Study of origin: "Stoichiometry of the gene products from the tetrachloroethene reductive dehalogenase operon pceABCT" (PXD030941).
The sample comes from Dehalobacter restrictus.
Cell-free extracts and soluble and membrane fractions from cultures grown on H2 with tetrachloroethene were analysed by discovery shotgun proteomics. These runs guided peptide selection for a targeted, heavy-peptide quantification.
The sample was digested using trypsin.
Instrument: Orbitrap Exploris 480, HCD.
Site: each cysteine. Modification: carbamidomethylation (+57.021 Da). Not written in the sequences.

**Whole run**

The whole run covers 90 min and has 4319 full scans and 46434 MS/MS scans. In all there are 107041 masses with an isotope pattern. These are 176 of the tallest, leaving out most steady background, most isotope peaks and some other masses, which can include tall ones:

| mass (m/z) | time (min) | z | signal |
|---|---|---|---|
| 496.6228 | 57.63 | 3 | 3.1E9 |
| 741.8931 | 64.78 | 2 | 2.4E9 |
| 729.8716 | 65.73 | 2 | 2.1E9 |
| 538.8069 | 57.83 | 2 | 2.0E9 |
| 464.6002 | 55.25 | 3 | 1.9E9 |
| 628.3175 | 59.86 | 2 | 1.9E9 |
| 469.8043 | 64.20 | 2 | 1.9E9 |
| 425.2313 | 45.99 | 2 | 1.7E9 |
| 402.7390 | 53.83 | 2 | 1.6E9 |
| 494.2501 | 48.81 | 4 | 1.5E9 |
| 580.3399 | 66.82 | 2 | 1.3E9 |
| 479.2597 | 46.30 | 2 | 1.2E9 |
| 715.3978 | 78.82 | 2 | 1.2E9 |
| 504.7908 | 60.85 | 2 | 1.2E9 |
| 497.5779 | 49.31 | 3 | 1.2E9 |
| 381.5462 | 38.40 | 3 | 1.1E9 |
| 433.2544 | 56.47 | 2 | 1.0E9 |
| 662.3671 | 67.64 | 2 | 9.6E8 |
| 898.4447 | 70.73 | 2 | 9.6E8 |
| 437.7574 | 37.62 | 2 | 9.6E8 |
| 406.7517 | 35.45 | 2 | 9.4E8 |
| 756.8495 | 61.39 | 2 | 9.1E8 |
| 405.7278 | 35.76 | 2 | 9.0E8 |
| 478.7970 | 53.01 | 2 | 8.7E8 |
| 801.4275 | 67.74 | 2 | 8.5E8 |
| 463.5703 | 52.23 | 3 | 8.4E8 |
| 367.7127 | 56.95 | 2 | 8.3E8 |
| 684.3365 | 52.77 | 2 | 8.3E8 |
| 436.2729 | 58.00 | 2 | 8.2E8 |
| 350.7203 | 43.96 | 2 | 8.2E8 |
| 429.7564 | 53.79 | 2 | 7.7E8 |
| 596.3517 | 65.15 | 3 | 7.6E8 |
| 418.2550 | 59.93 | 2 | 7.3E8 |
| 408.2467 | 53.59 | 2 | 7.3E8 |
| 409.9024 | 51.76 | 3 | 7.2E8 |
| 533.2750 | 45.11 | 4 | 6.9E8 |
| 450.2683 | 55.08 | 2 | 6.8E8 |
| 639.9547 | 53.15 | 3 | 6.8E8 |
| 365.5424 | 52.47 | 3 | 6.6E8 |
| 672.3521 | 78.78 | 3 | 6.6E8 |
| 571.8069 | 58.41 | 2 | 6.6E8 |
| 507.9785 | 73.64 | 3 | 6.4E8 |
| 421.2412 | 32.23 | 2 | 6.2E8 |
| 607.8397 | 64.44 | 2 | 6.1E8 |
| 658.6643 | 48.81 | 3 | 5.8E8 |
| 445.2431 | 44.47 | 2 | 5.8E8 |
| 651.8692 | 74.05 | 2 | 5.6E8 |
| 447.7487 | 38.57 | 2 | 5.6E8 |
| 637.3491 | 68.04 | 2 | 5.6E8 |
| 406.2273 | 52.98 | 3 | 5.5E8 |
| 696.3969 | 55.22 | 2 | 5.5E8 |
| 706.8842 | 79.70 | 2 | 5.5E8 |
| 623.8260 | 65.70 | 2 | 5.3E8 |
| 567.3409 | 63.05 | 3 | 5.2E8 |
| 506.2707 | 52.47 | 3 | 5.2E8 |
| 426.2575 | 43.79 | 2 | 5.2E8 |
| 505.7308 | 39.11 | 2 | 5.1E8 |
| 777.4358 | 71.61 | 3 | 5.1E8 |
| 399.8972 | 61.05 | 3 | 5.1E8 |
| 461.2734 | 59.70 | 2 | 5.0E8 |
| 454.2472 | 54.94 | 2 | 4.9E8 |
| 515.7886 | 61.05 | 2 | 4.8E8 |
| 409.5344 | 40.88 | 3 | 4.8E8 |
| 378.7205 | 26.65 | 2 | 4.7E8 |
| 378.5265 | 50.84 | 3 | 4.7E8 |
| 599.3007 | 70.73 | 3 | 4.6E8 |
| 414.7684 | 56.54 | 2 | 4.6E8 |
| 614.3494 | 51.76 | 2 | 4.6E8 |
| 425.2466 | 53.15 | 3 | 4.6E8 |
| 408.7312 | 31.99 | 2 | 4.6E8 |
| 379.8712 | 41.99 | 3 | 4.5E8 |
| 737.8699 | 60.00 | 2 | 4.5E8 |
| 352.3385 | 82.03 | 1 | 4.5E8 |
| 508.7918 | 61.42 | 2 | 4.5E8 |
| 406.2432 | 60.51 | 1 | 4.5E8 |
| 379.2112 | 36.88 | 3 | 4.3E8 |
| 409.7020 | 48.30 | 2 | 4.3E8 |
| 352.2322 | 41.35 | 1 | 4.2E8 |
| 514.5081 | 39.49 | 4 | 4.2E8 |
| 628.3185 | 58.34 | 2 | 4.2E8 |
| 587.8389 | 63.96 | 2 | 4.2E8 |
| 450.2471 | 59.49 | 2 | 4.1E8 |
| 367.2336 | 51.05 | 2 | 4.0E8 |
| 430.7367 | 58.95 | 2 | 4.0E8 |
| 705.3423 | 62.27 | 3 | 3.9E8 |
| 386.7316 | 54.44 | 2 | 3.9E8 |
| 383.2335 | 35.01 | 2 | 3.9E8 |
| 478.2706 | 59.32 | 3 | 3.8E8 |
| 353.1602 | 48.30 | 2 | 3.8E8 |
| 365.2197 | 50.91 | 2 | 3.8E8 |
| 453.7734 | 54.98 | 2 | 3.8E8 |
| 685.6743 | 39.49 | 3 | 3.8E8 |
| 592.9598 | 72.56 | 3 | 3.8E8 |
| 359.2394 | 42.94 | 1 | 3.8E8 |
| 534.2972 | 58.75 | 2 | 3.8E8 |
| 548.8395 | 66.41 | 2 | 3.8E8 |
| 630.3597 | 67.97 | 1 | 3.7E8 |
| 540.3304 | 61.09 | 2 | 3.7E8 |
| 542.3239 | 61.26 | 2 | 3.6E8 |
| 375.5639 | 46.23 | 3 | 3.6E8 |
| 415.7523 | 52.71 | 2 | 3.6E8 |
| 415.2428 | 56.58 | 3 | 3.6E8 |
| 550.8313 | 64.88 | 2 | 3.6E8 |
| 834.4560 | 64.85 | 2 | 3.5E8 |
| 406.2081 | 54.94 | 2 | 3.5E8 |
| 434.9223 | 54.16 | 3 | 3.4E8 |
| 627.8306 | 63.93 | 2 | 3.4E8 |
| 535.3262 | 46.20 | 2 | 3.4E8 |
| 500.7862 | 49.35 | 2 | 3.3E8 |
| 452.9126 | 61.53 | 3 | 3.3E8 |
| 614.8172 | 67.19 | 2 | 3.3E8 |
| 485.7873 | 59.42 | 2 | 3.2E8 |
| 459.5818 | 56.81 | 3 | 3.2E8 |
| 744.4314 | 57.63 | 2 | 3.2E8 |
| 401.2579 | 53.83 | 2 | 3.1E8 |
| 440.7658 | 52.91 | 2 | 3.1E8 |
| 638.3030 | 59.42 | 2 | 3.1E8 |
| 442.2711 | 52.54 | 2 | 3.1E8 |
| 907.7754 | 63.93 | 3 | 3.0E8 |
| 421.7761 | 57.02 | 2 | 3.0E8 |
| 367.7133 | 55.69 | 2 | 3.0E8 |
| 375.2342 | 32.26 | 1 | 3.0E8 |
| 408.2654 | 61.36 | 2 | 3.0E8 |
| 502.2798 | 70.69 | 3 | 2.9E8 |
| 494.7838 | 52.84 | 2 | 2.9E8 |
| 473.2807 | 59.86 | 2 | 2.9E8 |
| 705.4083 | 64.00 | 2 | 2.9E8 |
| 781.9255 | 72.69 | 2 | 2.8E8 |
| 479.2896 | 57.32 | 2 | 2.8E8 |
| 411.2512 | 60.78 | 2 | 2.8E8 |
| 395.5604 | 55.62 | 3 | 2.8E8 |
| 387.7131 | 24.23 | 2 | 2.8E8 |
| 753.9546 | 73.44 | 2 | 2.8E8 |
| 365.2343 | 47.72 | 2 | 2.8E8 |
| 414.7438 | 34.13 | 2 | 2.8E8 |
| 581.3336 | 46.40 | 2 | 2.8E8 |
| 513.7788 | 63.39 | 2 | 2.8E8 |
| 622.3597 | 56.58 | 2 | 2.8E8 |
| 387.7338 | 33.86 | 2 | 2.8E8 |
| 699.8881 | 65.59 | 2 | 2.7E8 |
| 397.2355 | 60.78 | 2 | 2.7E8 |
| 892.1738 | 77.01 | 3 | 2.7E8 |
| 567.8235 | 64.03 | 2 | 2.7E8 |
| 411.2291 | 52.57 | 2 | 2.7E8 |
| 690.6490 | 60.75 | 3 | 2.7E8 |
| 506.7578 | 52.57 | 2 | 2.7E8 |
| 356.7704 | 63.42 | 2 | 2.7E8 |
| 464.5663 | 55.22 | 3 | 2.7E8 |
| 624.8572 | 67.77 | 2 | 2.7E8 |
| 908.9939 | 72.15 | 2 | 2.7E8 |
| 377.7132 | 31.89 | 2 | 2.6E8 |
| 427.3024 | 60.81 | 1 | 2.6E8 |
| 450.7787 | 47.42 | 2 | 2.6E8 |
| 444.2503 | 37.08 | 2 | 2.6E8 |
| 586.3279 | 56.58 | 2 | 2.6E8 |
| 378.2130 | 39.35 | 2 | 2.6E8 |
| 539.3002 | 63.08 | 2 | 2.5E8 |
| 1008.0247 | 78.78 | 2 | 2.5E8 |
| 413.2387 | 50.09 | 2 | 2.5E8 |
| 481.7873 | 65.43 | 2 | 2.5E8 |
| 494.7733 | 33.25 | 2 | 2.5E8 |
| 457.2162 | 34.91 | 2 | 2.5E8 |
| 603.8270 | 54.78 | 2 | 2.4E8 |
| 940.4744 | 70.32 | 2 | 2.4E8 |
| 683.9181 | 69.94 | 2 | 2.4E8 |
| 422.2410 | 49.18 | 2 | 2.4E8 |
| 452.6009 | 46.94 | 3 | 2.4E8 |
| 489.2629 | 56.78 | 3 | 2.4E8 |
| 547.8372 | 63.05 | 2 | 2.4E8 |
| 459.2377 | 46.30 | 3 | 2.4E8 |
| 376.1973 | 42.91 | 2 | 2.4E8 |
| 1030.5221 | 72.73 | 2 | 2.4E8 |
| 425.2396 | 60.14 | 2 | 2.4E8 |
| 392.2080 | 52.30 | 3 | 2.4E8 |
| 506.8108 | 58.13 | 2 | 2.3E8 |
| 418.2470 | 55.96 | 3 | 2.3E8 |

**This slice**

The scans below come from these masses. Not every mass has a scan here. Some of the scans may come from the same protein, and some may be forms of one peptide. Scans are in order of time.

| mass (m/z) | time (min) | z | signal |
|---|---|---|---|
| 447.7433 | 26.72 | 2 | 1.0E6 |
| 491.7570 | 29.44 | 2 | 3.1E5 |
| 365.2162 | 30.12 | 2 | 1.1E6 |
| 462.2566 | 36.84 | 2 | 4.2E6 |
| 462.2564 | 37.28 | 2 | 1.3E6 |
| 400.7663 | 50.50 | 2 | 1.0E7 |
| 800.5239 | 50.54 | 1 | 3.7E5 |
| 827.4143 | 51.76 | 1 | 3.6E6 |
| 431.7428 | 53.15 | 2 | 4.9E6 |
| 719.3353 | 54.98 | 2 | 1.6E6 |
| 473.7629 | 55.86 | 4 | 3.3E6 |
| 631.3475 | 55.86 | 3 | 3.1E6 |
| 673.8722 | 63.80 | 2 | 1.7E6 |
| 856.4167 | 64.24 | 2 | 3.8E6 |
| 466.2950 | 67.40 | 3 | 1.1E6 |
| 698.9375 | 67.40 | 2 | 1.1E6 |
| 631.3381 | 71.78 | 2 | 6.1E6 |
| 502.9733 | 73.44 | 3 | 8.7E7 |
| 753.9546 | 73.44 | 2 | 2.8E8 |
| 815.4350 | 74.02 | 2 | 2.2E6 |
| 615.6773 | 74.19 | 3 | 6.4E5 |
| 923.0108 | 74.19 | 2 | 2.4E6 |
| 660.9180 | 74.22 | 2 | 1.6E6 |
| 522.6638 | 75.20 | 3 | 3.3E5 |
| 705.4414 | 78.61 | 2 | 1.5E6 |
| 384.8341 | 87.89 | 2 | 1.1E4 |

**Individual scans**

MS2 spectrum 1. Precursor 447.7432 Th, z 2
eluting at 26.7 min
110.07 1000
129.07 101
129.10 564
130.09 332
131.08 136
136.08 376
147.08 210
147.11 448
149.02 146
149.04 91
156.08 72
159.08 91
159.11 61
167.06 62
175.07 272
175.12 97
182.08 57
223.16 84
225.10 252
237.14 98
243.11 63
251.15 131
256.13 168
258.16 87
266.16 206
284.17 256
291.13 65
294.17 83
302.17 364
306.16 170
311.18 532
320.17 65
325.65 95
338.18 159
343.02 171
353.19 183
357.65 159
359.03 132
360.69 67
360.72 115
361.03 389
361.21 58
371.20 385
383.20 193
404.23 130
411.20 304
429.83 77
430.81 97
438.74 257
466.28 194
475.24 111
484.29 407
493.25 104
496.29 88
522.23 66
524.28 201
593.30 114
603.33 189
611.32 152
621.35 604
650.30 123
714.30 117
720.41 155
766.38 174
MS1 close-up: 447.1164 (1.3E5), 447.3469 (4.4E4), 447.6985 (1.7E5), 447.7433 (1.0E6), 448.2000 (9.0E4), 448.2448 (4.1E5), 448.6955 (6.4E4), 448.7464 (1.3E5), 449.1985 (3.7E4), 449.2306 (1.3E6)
Fragment matches: y1 = 147.11, y2 = 284.17, y3 = 371.20, y4 = 484.29, y5 = 621.35, y5 2+ = 311.18, y6 = 720.41, y7 2+ = 404.23, b2 = 175.07, b4 = 411.20, b5 = 524.28, b6 = 611.32, b6 2+ = 306.16, y1-H2O = 129.10, y1-NH3 = 130.09, y2-H2O = 266.16, y3-H2O = 353.19, y4-H2O = 466.28, y5-H2O = 603.33, y5-H2O 2+ = 302.17, b3-H2O = 256.13, b6-H2O = 593.30, a2 = 147.08, a4 = 383.20, a5 = 496.29, precursor-H2O 2+ = 438.74, int HL-CO = 223.16, int SH = 225.10, int VH = 237.14, int HL = 251.15, int HLS-H2O = 320.17, int HLS = 338.18, int HLSH = 475.24, imm. H = 110.07
Suggested sequence: SSVHLSHK
Probability correct: 99%
Runners-up: none
From: Adenine deaminase (ade, A0A857DGX6)

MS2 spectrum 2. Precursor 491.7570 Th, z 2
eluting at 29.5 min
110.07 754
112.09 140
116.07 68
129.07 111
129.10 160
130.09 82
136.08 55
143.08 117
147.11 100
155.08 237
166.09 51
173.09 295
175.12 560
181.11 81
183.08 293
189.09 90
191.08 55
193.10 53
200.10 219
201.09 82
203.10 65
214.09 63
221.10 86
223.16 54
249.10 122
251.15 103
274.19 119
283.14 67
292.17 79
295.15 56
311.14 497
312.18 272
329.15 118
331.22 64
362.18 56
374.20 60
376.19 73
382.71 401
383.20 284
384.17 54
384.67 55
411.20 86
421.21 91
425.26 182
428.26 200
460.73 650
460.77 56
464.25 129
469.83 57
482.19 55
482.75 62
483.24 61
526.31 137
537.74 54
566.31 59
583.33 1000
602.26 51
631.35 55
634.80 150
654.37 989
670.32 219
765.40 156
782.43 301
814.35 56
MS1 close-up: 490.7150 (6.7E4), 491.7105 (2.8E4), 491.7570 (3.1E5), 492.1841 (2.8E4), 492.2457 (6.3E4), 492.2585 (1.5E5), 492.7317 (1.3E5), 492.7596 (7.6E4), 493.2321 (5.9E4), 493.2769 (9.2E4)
Fragment matches: y1 = 175.12, y2 = 312.18, y3 = 425.26, y4 = 526.31, y5 = 583.33, y5 2+ = 292.17, y6 = 654.37, y7 = 782.43, b2 = 201.09, b3 = 329.15, y2-NH3 = 295.15, y5-NH3 = 566.31, y7-NH3 = 765.40, y7-H2O 2+ = 382.71, y7-NH3 2+ = 383.20, b2-H2O = 183.08, b3-H2O = 311.14, a2 = 173.09, precursor-H2O 2+ = 482.75, precursor-NH3 2+ = 483.24, int AG = 129.07, int AQ = 200.10, int LH-CO = 223.16, int LH = 251.15, imm. H = 110.07, imm. R-NH3 = 112.09
Suggested sequence: EAQAGTLHR
Probability correct: 99%
Runners-up: none
From: Adenine deaminase (ade, A0A857DGX6)

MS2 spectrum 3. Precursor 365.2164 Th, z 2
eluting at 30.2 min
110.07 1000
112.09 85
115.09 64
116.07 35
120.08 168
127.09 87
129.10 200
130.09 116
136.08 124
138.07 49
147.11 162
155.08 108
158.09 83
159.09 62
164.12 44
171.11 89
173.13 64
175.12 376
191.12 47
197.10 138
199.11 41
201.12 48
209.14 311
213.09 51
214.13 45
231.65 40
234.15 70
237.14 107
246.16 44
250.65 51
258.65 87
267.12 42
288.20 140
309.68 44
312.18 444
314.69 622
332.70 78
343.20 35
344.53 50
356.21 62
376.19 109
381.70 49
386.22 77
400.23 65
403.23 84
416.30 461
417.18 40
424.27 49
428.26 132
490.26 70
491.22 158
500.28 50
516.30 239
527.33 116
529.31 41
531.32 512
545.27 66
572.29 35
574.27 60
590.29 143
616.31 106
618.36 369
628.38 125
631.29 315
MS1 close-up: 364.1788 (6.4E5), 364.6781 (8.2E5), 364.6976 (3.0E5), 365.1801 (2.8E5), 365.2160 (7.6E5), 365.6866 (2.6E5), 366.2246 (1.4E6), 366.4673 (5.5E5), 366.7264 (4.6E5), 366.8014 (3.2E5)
Fragment matches: nothing assigned
Suggested sequence: not identified

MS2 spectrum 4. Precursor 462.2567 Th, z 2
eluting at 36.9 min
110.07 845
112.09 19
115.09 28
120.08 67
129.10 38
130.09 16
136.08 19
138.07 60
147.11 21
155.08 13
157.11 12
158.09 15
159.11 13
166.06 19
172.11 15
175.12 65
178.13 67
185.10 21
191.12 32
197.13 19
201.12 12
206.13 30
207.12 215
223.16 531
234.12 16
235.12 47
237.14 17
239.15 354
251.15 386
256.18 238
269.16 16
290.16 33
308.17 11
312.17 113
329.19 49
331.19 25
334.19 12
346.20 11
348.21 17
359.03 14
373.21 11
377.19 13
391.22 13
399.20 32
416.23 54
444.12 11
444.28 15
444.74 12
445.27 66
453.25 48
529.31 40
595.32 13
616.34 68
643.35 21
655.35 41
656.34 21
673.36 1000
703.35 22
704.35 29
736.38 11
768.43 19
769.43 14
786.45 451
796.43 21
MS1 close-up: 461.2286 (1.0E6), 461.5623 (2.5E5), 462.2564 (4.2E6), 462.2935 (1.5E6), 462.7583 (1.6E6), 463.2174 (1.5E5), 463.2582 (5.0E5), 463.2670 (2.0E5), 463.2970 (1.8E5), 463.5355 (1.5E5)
Fragment matches: y1 = 175.12, y3 = 329.19, y4 = 416.23, y5 = 529.31, y6 = 616.34, y7 = 673.36, y8 = 786.45, b2 = 251.15, b3 = 308.17, b6 = 595.32, y1-H2O = 157.11, y1-NH3 = 158.09, y3-NH3 = 312.17, y4-NH3 = 399.20, y7-H2O = 655.35, y7-NH3 = 656.34, y8-H2O = 768.43, y8-NH3 = 769.43, b3-H2O = 290.16, b4-H2O = 377.19, a2 = 223.16, precursor-H2O 2+ = 453.25, int PG = 155.08, int SI = 201.12, imm. H = 110.07, imm. R-NH3 = 112.09
Suggested sequence: HLGSISPGR
Probability correct: 99%
Runners-up: none
From: Adenine deaminase (ade, A0A857DGX6)

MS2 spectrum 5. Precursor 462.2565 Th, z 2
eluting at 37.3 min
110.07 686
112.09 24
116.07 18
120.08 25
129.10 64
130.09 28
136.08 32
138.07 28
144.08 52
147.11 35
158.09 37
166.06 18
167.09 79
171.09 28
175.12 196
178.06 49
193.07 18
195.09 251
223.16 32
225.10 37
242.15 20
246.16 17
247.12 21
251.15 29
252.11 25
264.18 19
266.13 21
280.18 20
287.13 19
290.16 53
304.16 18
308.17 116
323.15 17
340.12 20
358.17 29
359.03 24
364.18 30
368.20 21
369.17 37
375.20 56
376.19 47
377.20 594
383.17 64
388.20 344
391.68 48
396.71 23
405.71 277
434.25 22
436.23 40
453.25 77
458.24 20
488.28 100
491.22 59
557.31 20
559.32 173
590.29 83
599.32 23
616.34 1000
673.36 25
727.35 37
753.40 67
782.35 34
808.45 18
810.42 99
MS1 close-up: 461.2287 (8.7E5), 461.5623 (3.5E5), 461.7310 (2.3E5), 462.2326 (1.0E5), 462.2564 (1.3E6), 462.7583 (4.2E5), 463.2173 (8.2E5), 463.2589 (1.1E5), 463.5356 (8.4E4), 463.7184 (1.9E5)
Same precursor as scan 4 and at about the same time. Recurring here: scan 4's b2, b3, y1, y6 and y7.
Fragment matches: y1 = 175.12, y6 = 616.34, y7 = 673.36, b2 = 251.15, b3 = 308.17, b8 2+ = 375.20, y1-NH3 = 158.09, y6-NH3 = 599.32, b3-H2O = 290.16, a2 = 223.16, a3 = 280.18, precursor-H2O 2+ = 453.25, imm. H = 110.07, imm. R-NH3 = 112.09
Suggested sequence: HLGSISPGR
Probability correct: 60%
Runners-up: none
From: Adenine deaminase (ade, A0A857DGX6), if the peptide is right

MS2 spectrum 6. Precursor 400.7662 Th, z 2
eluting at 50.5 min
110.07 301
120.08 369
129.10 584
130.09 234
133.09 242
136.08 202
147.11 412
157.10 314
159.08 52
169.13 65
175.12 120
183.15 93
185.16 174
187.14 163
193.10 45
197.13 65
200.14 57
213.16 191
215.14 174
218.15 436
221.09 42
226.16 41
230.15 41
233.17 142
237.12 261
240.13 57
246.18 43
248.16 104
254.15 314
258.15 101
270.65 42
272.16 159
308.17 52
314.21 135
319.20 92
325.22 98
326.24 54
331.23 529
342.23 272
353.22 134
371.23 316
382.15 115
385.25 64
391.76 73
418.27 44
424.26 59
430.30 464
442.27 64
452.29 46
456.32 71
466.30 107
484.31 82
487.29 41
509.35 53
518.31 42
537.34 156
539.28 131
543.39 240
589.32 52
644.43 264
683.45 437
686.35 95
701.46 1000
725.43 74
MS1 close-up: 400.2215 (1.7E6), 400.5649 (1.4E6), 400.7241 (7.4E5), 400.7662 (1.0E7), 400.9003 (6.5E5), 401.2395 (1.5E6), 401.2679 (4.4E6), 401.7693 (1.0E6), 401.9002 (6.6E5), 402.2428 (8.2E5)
Fragment matches: y1 = 147.11, y2 = 218.15, y3 = 331.23, y4 = 430.30, y5 = 543.39, y6 = 644.43, y7 = 701.46, b2 = 157.10, b3 = 258.15, b4 = 371.23, y1-NH3 = 130.09, y2-H2O = 200.14, y3-NH3 = 314.21, y7-H2O = 683.45, y7-H2O 2+ = 342.23, b3-H2O = 240.13, b4-H2O = 353.22, b5-H2O = 452.29, a2 = 129.10, a3 = 230.15, precursor-H2O 2+ = 391.76, int GT = 159.08, int LV-CO = 185.16, int TL-CO = 187.14, int TL-H2O = 197.13, int LV = 213.16, int TL = 215.14, int GTL-H2O = 254.15, int GTL = 272.16, int LVL = 326.24
Suggested sequence: VGTLVLAK
Probability correct: 99%
Runners-up: none

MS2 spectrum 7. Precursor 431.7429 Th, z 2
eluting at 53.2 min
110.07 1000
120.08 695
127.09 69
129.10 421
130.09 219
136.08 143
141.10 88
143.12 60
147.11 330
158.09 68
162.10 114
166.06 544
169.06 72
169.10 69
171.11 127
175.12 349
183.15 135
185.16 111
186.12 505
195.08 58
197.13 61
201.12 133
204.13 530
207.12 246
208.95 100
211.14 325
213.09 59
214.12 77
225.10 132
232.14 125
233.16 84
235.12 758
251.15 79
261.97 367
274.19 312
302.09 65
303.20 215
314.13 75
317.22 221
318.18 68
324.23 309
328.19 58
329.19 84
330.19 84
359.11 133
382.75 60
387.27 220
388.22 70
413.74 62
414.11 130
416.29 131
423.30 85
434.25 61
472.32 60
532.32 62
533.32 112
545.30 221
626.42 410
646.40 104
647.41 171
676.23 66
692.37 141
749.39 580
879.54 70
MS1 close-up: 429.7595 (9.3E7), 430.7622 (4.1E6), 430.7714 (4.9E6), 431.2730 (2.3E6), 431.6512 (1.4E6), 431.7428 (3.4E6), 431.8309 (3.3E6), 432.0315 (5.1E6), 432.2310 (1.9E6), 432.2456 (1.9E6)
Fragment matches: y1 = 175.12, y2 = 232.14, y5 = 545.30, y6 = 692.37, y7 = 749.39, b2 = 171.11, b3 = 318.18, y1-NH3 = 158.09, a2 = 143.12, imm. F = 120.08
Suggested sequence: LGFIAEGR
Probability correct: 98%
Runners-up: none
From: GNAT family N-acetyltransferase (GQ588_07425, A0A857DGN4)

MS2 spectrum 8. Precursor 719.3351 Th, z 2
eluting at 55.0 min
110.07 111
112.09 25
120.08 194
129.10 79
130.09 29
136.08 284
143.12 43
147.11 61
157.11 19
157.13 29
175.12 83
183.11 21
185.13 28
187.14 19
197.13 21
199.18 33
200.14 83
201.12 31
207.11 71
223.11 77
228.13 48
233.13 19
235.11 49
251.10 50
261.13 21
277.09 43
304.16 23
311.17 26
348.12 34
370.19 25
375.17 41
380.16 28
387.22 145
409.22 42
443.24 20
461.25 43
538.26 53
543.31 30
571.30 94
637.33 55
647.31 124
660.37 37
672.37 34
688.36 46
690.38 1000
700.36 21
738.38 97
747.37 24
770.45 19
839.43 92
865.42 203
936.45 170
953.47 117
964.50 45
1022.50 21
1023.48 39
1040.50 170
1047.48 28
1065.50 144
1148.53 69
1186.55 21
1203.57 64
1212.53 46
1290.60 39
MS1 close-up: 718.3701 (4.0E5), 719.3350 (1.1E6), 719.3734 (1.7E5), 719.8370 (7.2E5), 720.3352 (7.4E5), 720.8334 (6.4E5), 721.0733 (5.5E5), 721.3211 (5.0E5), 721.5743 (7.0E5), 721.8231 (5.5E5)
Fragment matches: y1 = 175.12, y3 = 409.22, y4 = 538.26, y5 = 637.33, y6 = 738.38, y7 = 839.43, y8 = 953.47, y9 = 1040.50, y10 = 1203.57, y11 = 1290.60, b2 = 235.11, y1-H2O = 157.11, y8-NH3 = 936.45, y9-H2O = 1022.50, y9-NH3 = 1023.48, y10-NH3 = 1186.55, b3-H2O = 380.16, a2 = 207.11, imm. R-NH3 = 112.09, imm. F = 120.08, imm. Y = 136.08
Suggested sequence: FSYSNTTVESFR
Probability correct: 99%
Runners-up: none
From: Bifunctional oligoribonuclease/PAP phosphatase NrnA (GQ588_05920, A0A857DIB3)

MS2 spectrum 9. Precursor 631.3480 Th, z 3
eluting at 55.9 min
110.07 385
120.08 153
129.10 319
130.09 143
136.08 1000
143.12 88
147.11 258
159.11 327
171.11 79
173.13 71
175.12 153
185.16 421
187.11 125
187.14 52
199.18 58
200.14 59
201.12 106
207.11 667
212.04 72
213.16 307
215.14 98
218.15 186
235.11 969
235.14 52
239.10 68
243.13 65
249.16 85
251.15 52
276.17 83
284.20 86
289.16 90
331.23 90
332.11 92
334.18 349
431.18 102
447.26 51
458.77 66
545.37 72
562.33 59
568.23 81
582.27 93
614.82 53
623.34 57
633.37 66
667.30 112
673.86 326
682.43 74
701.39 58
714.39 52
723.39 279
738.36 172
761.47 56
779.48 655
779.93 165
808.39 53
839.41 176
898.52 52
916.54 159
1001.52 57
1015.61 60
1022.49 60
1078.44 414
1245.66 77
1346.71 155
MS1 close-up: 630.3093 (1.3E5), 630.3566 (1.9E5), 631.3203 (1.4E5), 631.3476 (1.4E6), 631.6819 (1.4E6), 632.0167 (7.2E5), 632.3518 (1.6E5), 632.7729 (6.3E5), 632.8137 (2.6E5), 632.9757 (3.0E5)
Fragment matches: y1 = 147.11, y2 = 218.15, y3 = 331.23, y5 = 545.37, y6 = 682.43, y7 = 779.48, y8 = 916.54, y8 2+ = 458.77, y9 = 1015.61, y11 = 1245.66, y11 2+ = 623.34, y12 = 1346.71, y12 2+ = 673.86, y13 2+ = 723.39, y14 2+ = 779.93, b2 = 235.11, b3 = 334.18, b4 = 447.26, y1-H2O = 129.10, y1-NH3 = 130.09, y2-H2O = 200.14, y2-NH3 = 201.12, y7-H2O = 761.47, y8-H2O = 898.52, y11-NH3 2+ = 614.82, y13-H2O 2+ = 714.39, a2 = 207.11, int AV-CO = 143.12, int AV = 171.11, int VL-CO = 185.16, int TL-CO = 187.14, int VL = 213.16, int TL = 215.14, int AVL = 284.20, int TDD = 332.11, int VTDD = 431.18, int PHTLL = 562.33, int PHTLLA = 633.37, imm. H = 110.07, imm. Y = 136.08
Suggested sequence: YAVLVTDDVHPHTLLAK
Probability correct: 99%
Runners-up: none
From: Adenine deaminase (ade, A0A857DGX6)

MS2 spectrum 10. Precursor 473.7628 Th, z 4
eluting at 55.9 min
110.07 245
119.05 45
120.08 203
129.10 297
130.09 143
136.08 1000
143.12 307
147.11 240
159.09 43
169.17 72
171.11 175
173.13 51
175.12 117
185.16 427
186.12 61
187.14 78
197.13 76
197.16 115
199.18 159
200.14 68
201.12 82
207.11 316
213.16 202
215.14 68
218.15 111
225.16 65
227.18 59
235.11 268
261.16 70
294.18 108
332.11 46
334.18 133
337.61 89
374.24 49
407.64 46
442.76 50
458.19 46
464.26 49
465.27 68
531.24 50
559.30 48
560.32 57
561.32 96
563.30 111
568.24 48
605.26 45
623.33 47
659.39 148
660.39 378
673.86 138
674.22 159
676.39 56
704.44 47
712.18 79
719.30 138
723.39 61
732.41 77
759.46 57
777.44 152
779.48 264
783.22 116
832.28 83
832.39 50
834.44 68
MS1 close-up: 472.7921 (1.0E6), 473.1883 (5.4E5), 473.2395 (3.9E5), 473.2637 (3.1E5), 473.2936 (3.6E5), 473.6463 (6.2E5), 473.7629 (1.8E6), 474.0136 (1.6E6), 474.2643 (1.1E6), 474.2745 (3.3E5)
The same neutral mass as scan 9, at another charge and at about the same time. Shared peaks include scan 9's b2, b3, y1, y2, y7, y11 2+, y12 2+ and y13 2+.
Fragment matches: y1 = 147.11, y2 = 218.15, y7 = 779.48, y11 2+ = 623.33, y12 2+ = 673.86, y13 2+ = 723.39, b2 = 235.11, b3 = 334.18, y1-H2O = 129.10, y1-NH3 = 130.09, y2-H2O = 200.14, y2-NH3 = 201.12, a2 = 207.11, int TDD = 332.11, imm. H = 110.07, imm. Y = 136.08
Suggested sequence: YAVLVTDDVHPHTLLAK
Probability correct: 99%
Runners-up: none
From: Adenine deaminase (ade, A0A857DGX6)

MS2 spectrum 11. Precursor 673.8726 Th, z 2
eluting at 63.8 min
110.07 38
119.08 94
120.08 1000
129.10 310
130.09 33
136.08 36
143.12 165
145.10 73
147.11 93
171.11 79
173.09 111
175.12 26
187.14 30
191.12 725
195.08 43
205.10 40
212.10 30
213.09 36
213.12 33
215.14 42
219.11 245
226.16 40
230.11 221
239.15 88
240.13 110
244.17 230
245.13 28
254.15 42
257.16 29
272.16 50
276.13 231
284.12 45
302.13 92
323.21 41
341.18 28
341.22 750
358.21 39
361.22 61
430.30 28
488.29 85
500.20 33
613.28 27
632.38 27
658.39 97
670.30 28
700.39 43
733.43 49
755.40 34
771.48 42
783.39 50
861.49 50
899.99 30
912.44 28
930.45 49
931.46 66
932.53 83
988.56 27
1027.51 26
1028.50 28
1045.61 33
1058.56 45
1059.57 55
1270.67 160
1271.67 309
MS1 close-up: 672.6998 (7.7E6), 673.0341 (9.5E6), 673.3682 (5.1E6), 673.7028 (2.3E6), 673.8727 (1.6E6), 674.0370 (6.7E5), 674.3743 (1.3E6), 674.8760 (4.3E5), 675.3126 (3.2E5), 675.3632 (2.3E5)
Fragment matches: y1 = 147.11, y4 = 430.30, y6 = 632.38, y7 = 733.43, y8 = 861.49, y9 = 932.53, y10 = 1045.61, b2 = 173.09, b3 = 302.13, y1-H2O = 129.10, y1-NH3 = 130.09, y7-H2O 2+ = 358.21, b3-H2O = 284.12, a2 = 145.10
Suggested sequence: TAELAQTAMGILK
Probability correct: 90%
Runners-up: none
From: Adenine deaminase (ade, A0A857DGX6)
Looks chimeric with: AFGITQKPDASELGLFPPK, 3+, precursor 672.70. Ions: b2 = 219.11, y2 = 244.17, b3 = 276.13, y3 = 341.22, y4 = 488.29, y6 = 658.39, y7 = 771.48, y12 = 1270.67

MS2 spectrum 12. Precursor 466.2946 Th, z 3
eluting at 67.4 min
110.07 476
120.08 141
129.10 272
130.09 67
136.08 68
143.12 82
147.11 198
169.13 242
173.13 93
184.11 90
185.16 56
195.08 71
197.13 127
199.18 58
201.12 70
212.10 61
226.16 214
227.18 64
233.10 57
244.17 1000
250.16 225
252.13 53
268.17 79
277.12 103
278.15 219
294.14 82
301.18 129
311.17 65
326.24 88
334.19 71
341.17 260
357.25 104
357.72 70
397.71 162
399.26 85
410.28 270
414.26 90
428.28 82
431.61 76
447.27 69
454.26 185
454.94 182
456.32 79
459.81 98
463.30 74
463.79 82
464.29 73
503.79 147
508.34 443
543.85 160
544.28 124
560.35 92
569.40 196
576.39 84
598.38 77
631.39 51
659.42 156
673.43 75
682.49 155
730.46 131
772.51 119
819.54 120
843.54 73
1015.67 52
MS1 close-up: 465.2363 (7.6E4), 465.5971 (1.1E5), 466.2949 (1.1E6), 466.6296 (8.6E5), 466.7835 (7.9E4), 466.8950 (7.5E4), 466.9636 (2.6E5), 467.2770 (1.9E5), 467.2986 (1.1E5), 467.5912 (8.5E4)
Fragment matches: y1 = 147.11, y2 = 244.17, y3 = 357.25, y4 = 456.32, y5 = 569.40, y6 = 682.49, y7 = 819.54, y7 2+ = 410.28, y8 2+ = 459.81, y9 = 1015.67, y9 2+ = 508.34, y10 2+ = 543.85, y12 3+ = 428.28, b2 = 212.10, b3 = 311.17, y1-H2O = 129.10, y1-NH3 = 130.09, y2-H2O = 226.16, b2-NH3 = 195.08, b3-NH3 = 294.14, a2 = 184.11, int PV-CO = 169.13, int PV = 197.13, int IL-CO = 199.18, int IL = 227.18, int PVA = 268.17, int ILV = 326.24, int PVH = 334.19, int PVHI = 447.27, int VHIL = 463.30, int PVAPV = 464.29, int PVHIL = 560.35, int PVHILV = 659.42, imm. H = 110.07
Suggested sequence: NPVAPVHILVIPK
Probability correct: 50%
Runners-up: NPVAPVHLLVIPK (confidence 50%)

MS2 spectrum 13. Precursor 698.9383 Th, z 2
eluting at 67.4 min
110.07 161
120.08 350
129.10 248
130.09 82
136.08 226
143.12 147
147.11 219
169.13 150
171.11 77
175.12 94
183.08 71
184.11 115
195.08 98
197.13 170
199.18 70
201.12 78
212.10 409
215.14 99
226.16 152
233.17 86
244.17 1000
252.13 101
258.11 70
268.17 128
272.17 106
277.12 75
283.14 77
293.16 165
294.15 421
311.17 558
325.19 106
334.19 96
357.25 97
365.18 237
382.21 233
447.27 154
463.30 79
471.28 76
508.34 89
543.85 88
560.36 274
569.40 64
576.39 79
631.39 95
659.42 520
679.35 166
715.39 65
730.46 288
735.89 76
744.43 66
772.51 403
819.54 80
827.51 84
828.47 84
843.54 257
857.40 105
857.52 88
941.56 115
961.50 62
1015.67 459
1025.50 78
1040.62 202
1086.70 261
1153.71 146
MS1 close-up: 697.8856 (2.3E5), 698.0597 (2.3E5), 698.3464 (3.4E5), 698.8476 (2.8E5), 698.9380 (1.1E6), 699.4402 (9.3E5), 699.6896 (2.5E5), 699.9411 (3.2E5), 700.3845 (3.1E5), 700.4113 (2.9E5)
Fragment matches: y1 = 147.11, y2 = 244.17, y3 = 357.25, y5 = 569.40, y7 = 819.54, y9 = 1015.67, y9 2+ = 508.34, y10 = 1086.70, y10 2+ = 543.85, b2 = 212.10, b3 = 311.17, b4 = 382.21, b7 = 715.39, b8 = 828.47, b9 = 941.56, b9 2+ = 471.28, b10 = 1040.62, b11 = 1153.71, y1-H2O = 129.10, y1-NH3 = 130.09, y2-H2O = 226.16, b2-NH3 = 195.08, b3-H2O = 293.16, b3-NH3 = 294.15, b4-NH3 = 365.18, a2 = 184.11, int VA-CO = 143.12, int PV-CO = 169.13, int VA = 171.11, int PV = 197.13, int PVA = 268.17, int PVH = 334.19, int PVHI = 447.27, int VHIL = 463.30, int PVHIL = 560.36, int PVHILV = 659.42, imm. H = 110.07
Suggested sequence: NPVAPVHILVIPK
Probability correct: 50%
Runners-up: NPVAPVHLLVIPK (confidence 50%)

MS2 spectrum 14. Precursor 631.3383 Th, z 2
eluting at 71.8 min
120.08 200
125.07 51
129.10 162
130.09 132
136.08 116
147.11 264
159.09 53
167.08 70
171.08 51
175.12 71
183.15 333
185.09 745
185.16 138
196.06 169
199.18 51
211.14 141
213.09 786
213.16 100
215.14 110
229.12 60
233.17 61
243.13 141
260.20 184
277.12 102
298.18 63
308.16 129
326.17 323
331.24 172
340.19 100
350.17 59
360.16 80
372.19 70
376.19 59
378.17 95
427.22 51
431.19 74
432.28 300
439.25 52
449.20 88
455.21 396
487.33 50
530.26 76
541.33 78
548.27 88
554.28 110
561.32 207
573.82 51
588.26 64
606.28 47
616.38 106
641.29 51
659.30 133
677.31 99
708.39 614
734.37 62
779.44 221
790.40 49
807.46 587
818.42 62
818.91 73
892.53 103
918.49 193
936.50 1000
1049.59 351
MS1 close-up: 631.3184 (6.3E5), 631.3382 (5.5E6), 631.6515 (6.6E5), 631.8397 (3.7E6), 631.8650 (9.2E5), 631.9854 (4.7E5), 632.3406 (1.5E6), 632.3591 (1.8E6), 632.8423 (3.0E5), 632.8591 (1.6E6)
Fragment matches: y1 = 147.11, y2 = 260.20, y3 = 331.24, y4 = 432.28, y5 = 561.32, y6 = 708.39, y7 = 807.46, y8 = 936.50, y9 = 1049.59, y10 2+ = 573.82, b2 = 213.09, b3 = 326.17, b4 = 455.21, b5 = 554.28, y1-H2O = 129.10, y1-NH3 = 130.09, y8-H2O = 918.49, b3-H2O = 308.16, a2 = 185.09, a3 = 298.18, a4 = 427.22, int PI-CO = 183.15, int PI = 211.14, int IE-CO = 215.14, int EV = 229.12, int IE = 243.13, int FE = 277.12, int PIE = 340.19, int FET-H2O = 360.16, int EVF = 376.19, int FET = 378.17, int PIEV = 439.25, int FETA = 449.20, imm. F = 120.08
Suggested sequence: DPIEVFETALK
Probability correct: 99%
Runners-up: none

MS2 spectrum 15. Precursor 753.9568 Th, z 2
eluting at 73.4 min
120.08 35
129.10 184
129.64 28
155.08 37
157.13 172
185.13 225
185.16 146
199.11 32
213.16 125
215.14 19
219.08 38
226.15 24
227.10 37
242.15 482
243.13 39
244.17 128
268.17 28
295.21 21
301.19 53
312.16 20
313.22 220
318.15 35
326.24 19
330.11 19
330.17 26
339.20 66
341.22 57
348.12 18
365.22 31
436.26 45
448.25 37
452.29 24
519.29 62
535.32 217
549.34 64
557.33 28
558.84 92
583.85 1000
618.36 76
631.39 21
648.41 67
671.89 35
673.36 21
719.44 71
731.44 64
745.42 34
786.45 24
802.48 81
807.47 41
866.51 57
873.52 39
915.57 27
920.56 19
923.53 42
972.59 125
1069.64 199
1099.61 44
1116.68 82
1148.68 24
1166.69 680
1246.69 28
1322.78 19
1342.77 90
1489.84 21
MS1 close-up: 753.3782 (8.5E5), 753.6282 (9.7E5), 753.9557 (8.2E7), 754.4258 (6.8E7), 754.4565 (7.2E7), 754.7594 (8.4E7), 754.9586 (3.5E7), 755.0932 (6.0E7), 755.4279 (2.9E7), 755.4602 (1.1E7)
Fragment matches: y2 = 244.17, y3 = 301.19, y4 = 448.25, y5 = 519.29, y6 = 618.36, y7 = 731.44, y8 = 802.48, y9 = 915.57, y10 = 972.59, y11 = 1069.64, y12 = 1166.69, y12 2+ = 583.85, y14 = 1322.78, b2 = 185.13, b3 = 242.15, b4 = 341.22, b6 = 535.32, y1-H2O = 129.10, y2-H2O = 226.15, a2 = 157.13, a4 = 313.22, int PG = 155.08, int PGL = 268.17, int PGLA = 339.20, int PPGL = 365.22, int PPGLA = 436.26, int PGLAI = 452.29, int PPGLAI = 549.34, imm. F = 120.08
Suggested sequence: AIGVPPGLAIVAFGPK
Probability correct: 99%
Runners-up: none
Looks chimeric with: VILESMVFPEPVIHIAIEPK, 3+, precursor 754.43. Ions: b2 = 213.16, b3 = 326.24, y5 = 557.33, b6 = 673.36, y7 = 807.47, y8 = 920.56, y10 = 1116.68, y12 = 1342.77, y13 = 1489.84

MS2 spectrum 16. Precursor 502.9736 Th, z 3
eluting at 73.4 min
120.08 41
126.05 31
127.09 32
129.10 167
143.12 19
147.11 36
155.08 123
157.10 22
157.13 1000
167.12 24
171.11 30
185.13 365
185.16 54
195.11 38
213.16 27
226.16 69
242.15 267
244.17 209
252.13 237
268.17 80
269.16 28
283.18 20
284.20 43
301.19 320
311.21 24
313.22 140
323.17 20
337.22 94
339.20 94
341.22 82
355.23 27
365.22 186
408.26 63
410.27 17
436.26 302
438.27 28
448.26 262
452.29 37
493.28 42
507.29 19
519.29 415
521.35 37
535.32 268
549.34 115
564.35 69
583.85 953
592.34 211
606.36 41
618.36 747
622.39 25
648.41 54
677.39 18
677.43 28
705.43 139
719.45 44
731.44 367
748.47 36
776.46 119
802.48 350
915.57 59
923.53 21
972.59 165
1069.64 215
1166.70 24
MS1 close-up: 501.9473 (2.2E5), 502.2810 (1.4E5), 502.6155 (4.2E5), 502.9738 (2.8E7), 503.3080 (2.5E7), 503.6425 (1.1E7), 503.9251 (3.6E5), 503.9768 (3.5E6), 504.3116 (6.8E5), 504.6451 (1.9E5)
Same neutral mass as scan 15, at another charge and at about the same time. Recurring here: that scan's y6, y7, y8, y9, y10, y11, y12 and y12 2+.
Fragment matches: y1 = 147.11, y2 = 244.17, y3 = 301.19, y4 = 448.26, y5 = 519.29, y6 = 618.36, y7 = 731.44, y8 = 802.48, y9 = 915.57, y10 = 972.59, y11 = 1069.64, y12 = 1166.70, y12 2+ = 583.85, b2 = 185.13, b3 = 242.15, b4 = 341.22, b5 = 438.27, b6 = 535.32, b7 = 592.34, b8 = 705.43, b9 = 776.46, y1-H2O = 129.10, y2-H2O = 226.16, y3-H2O = 283.18, b2-H2O = 167.12, a2 = 157.13, a4 = 313.22, a5 = 410.27, a7 = 564.35, a8 = 677.43, a9 = 748.47, int PG-CO = 127.09, int IG-CO = 143.12, int PG = 155.08, int GV = 157.10, int IG = 171.11, int IV-CO = 185.16, int PP = 195.11, int IV = 213.16, int PPG = 252.13, int PGL = 268.17, int AIV = 284.20, int PGLA = 339.20, int GLAI = 355.23, int PPGL = 365.22, int PPGLA = 436.26, int PGLAI = 452.29, int PPGLAI = 549.34, imm. F = 120.08
Suggested sequence: AIGVPPGLAIVAFGPK
Probability correct: 99%
Runners-up: none

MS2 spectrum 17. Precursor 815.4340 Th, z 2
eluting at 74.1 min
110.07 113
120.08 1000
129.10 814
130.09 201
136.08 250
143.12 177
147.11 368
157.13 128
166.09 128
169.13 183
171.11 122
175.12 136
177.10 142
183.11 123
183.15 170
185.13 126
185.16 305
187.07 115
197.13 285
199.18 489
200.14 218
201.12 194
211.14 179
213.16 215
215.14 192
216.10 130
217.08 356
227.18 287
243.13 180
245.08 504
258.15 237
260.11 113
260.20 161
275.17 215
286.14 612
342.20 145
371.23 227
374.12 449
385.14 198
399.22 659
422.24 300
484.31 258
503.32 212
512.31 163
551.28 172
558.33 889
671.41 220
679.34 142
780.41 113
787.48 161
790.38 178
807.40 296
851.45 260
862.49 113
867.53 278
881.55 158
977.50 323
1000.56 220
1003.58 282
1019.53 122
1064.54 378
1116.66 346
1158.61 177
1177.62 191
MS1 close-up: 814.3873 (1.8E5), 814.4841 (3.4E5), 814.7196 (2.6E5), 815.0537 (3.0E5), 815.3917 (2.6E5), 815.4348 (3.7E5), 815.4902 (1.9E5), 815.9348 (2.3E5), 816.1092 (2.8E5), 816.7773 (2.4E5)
Fragment matches: nothing assigned
Suggested sequence: unassigned

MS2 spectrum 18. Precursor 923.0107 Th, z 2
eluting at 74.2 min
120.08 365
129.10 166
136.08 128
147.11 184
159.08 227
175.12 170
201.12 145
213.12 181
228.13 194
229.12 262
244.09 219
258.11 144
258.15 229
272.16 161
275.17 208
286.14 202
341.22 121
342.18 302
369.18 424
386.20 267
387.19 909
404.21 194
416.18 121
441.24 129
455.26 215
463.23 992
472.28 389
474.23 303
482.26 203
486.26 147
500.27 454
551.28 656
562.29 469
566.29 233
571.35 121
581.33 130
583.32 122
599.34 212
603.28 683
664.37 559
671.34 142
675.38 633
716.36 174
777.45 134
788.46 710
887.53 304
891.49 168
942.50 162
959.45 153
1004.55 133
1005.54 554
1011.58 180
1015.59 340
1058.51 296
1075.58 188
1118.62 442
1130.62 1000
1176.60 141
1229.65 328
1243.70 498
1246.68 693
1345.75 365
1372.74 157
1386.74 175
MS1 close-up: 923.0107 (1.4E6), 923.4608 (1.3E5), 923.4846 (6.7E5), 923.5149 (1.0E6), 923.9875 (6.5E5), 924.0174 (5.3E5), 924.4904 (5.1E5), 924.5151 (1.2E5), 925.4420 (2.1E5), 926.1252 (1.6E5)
Fragment matches: y1 = 147.11, y2 = 275.17, y3 = 404.21, y4 = 551.28, y5 = 664.37, y6 = 777.45, y7 = 891.49, y8 = 1005.54, y9 = 1118.62, y10 = 1246.68, y11 = 1345.75, b2 = 159.08, b3 = 272.16, b4 = 387.19, b5 = 500.27, b6 = 599.34, y1-H2O = 129.10, y2-NH3 = 258.15, y3-H2O = 386.20, y10-NH3 = 1229.65, b4-H2O = 369.18, b5-H2O = 482.26, b6-H2O = 581.33, a5 = 472.28, a6 = 571.35, int LD-CO = 201.12, int VQ = 228.13, int LD = 229.12, int EQ = 258.11, int GLD = 286.14, int LVQ = 341.22, int INN = 342.18, imm. F = 120.08
Suggested sequence: TGLDLVQINNILFEQK
Probability correct: 99%
Runners-up: none
From: Bifunctional oligoribonuclease/PAP phosphatase NrnA (GQ588_05920, A0A857DIB3)

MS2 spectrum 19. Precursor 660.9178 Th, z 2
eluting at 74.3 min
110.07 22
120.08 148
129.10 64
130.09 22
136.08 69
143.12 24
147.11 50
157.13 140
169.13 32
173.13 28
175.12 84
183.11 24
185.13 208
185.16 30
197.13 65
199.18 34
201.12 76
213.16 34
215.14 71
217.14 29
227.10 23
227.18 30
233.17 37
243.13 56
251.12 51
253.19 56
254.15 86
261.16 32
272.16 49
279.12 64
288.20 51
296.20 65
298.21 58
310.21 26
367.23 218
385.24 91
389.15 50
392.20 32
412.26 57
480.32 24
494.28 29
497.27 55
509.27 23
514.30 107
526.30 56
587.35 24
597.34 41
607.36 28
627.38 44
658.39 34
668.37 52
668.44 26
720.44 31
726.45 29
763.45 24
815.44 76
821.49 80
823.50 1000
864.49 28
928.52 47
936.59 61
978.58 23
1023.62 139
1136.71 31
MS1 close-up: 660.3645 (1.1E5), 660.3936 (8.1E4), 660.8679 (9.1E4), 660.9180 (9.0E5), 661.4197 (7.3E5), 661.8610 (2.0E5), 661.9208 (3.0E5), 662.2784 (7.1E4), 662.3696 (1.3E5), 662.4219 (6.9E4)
Fragment matches: y1 = 175.12, y2 = 288.20, y4 = 514.30, y5 = 627.38, y6 = 726.45, y7 = 823.50, y7 2+ = 412.26, y8 = 936.59, y9 = 1023.62, y10 = 1136.71, b2 = 185.13, b3 = 298.21, b4 = 385.24, y4-NH3 = 497.27, b4-H2O = 367.23, b5-H2O = 480.32, a2 = 157.13, int PV-CO = 169.13, int LS-CO = 173.13, int LS-H2O = 183.11, int VI-CO = 185.16, int PV = 197.13, int LL-CO = 199.18, int LS = 201.12, int VI = 213.16, int EL-CO = 215.14, int PE = 227.10, int LL = 227.18, int EL = 243.13, int LPV = 310.21
Suggested sequence: ALLSLPVIPELR
Probability correct: 99%
Runners-up: none
From: Adenine deaminase (ade, A0A857DGX6)

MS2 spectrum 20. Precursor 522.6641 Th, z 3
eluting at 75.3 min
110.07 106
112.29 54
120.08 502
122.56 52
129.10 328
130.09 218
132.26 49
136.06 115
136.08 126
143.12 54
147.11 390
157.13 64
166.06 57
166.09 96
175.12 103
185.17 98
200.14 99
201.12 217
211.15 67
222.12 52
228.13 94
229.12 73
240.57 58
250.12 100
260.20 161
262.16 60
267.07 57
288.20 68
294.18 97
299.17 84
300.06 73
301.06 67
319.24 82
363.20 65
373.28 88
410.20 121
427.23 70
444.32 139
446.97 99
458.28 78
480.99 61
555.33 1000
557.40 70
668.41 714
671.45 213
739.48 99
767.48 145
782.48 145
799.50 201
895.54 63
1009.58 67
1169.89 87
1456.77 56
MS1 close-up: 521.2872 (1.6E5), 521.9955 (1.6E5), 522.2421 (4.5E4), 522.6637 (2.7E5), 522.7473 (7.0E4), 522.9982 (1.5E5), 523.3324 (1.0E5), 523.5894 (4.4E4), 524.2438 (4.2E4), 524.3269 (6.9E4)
Fragment matches: y1 = 147.11, y2 = 260.20, y3 = 373.28, y4 = 444.32, y5 = 557.40, y6 = 671.45, y7 = 799.50, b5 = 555.33, b6 = 668.41, b7 = 767.48, b8 = 895.54, b9 = 1009.58, y1-H2O = 129.10, y1-NH3 = 130.09, y7-NH3 = 782.48, a7 = 739.48, int VQ-CO = 200.14, int LD-CO = 201.12, int VQ = 228.13, int LD = 229.12, int NIA = 299.17, int QNIA = 427.23
Suggested sequence: RGILDLVQNIALLK
Probability correct: 99%
Runners-up: none
From: GTP 3',8-cyclase (moaA, A0A857DJ54)

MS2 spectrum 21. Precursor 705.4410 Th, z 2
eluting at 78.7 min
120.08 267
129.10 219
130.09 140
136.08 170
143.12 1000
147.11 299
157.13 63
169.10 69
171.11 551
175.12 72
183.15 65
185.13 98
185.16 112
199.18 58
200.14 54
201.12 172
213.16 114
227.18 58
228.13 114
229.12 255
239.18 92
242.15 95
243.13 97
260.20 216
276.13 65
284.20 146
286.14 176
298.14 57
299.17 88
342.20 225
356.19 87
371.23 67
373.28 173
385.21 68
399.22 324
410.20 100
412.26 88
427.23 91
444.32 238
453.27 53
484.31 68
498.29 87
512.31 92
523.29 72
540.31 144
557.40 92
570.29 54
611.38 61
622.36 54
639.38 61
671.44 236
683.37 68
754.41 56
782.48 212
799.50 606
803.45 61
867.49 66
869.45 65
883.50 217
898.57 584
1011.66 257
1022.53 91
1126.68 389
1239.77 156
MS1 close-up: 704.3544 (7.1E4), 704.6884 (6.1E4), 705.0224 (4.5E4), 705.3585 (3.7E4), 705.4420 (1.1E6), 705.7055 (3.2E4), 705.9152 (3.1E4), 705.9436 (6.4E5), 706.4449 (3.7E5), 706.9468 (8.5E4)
Relative to scan 20, the neutral mass is about 156.10 Da lighter. The peaks in common include that scan's y1, y2, y3, y4, y5, y6 and y7. Moved by the same mass: that scan's b5 to 399.22 (b4 here), b6 to 512.31 (b5 here), b7 to 611.38 (b6 here).
Fragment matches: y1 = 147.11, y2 = 260.20, y3 = 373.28, y4 = 444.32, y5 = 557.40, y6 = 671.44, y7 = 799.50, y8 = 898.57, y9 = 1011.66, y10 = 1126.68, y11 = 1239.77, b2 = 171.11, b3 = 284.20, b4 = 399.22, b5 = 512.31, b6 = 611.38, y1-H2O = 129.10, y1-NH3 = 130.09, y7-NH3 = 782.48, a2 = 143.12, a4 = 371.23, a5 = 484.31, int IA-CO = 157.13, int IA = 185.13, int LV-CO = 185.16, int IL-CO = 199.18, int VQ-CO = 200.14, int LD-CO = 201.12, int LV = 213.16, int IL = 227.18, int VQ = 228.13, int LD = 229.12, int NIA = 299.17, int ILD = 342.20, int QNI = 356.19, int NIAL = 412.26, int QNIA = 427.23
Suggested sequence: GILDLVQNIALLK
Probability correct: 99%
Runners-up: none
From: GTP 3',8-cyclase (moaA, A0A857DJ54)

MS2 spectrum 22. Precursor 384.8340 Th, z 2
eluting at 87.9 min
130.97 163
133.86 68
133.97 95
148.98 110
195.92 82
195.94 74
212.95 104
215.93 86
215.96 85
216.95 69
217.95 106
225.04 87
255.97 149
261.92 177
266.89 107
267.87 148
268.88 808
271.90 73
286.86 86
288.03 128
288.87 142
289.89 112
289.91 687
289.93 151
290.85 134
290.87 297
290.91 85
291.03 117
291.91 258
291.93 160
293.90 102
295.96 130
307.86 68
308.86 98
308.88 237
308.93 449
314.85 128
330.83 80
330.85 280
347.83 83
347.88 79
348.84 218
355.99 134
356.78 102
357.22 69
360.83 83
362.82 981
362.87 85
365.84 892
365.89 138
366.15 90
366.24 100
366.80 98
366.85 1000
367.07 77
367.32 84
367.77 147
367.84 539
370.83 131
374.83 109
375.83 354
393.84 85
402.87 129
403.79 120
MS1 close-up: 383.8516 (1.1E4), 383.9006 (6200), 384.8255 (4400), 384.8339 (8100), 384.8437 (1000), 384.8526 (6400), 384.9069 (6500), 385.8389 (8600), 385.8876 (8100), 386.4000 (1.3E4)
Fragment matches: nothing assigned
Suggested sequence: unknown

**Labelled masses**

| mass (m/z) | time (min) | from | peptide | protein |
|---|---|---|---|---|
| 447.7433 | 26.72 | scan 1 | SSVHLSHK | ade |
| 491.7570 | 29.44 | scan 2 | EAQAGTLHR | ade |
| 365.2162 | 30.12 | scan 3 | no label | - |
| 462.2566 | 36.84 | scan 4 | HLGSISPGR | ade |
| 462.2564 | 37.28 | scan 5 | HLGSISPGR (uncertain) | ade, if the peptide is right |
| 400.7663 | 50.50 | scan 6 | VGTLVLAK | - |
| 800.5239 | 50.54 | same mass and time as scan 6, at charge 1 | VGTLVLAK | - |
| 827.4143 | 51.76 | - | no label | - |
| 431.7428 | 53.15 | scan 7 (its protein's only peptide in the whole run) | LGFIAEGR | GNAT family N-acetyltransferase (A0A857DGN4) (rests on one peptide) |
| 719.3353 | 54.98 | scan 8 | FSYSNTTVESFR | Bifunctional oligoribonuclease/PAP phosphatase NrnA (A0A857DIB3) |
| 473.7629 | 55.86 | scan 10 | YAVLVTDDVHPHTLLAK | ade |
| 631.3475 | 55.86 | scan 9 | YAVLVTDDVHPHTLLAK | ade |
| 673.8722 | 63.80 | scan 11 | TAELAQTAMGILK | ade |
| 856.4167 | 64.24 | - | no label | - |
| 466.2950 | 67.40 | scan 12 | NPVAPVHILVIPK (I or L uncertain) | - |
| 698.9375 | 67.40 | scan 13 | NPVAPVHILVIPK (I or L uncertain) | - |
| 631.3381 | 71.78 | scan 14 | DPIEVFETALK | - |
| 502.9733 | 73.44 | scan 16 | AIGVPPGLAIVAFGPK | - |
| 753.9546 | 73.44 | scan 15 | AIGVPPGLAIVAFGPK | - |
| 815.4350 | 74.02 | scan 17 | no label | - |
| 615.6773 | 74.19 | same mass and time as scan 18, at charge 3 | TGLDLVQINNILFEQK | Bifunctional oligoribonuclease/PAP phosphatase NrnA (A0A857DIB3) |
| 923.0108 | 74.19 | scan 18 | TGLDLVQINNILFEQK | Bifunctional oligoribonuclease/PAP phosphatase NrnA (A0A857DIB3) |
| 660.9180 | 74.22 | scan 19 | ALLSLPVIPELR | ade |
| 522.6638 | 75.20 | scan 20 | RGILDLVQNIALLK | moaA |
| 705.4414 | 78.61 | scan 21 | GILDLVQNIALLK | moaA |
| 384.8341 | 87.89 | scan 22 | no label | - |

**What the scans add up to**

- Scans 1, 2, 4, 9, 10, 11 and 19: 6 peptides of Adenine deaminase (ade, A0A857DGX6). These scans cover residues 18-30, 286-302, 339-347, 393-400, 426-434 and 572-583 of its 602 residues. Scan 5 may belong here too.
- Scans 8 and 18: 2 peptides of Bifunctional oligoribonuclease/PAP phosphatase NrnA (GQ588_05920, A0A857DIB3). These scans cover residues 170-181 and 189-204 of its 331 residues.
- Scans 20 and 21: 2 peptides of GTP 3',8-cyclase (moaA, A0A857DJ54). These scans cover residues 73-86 of its 320 residues.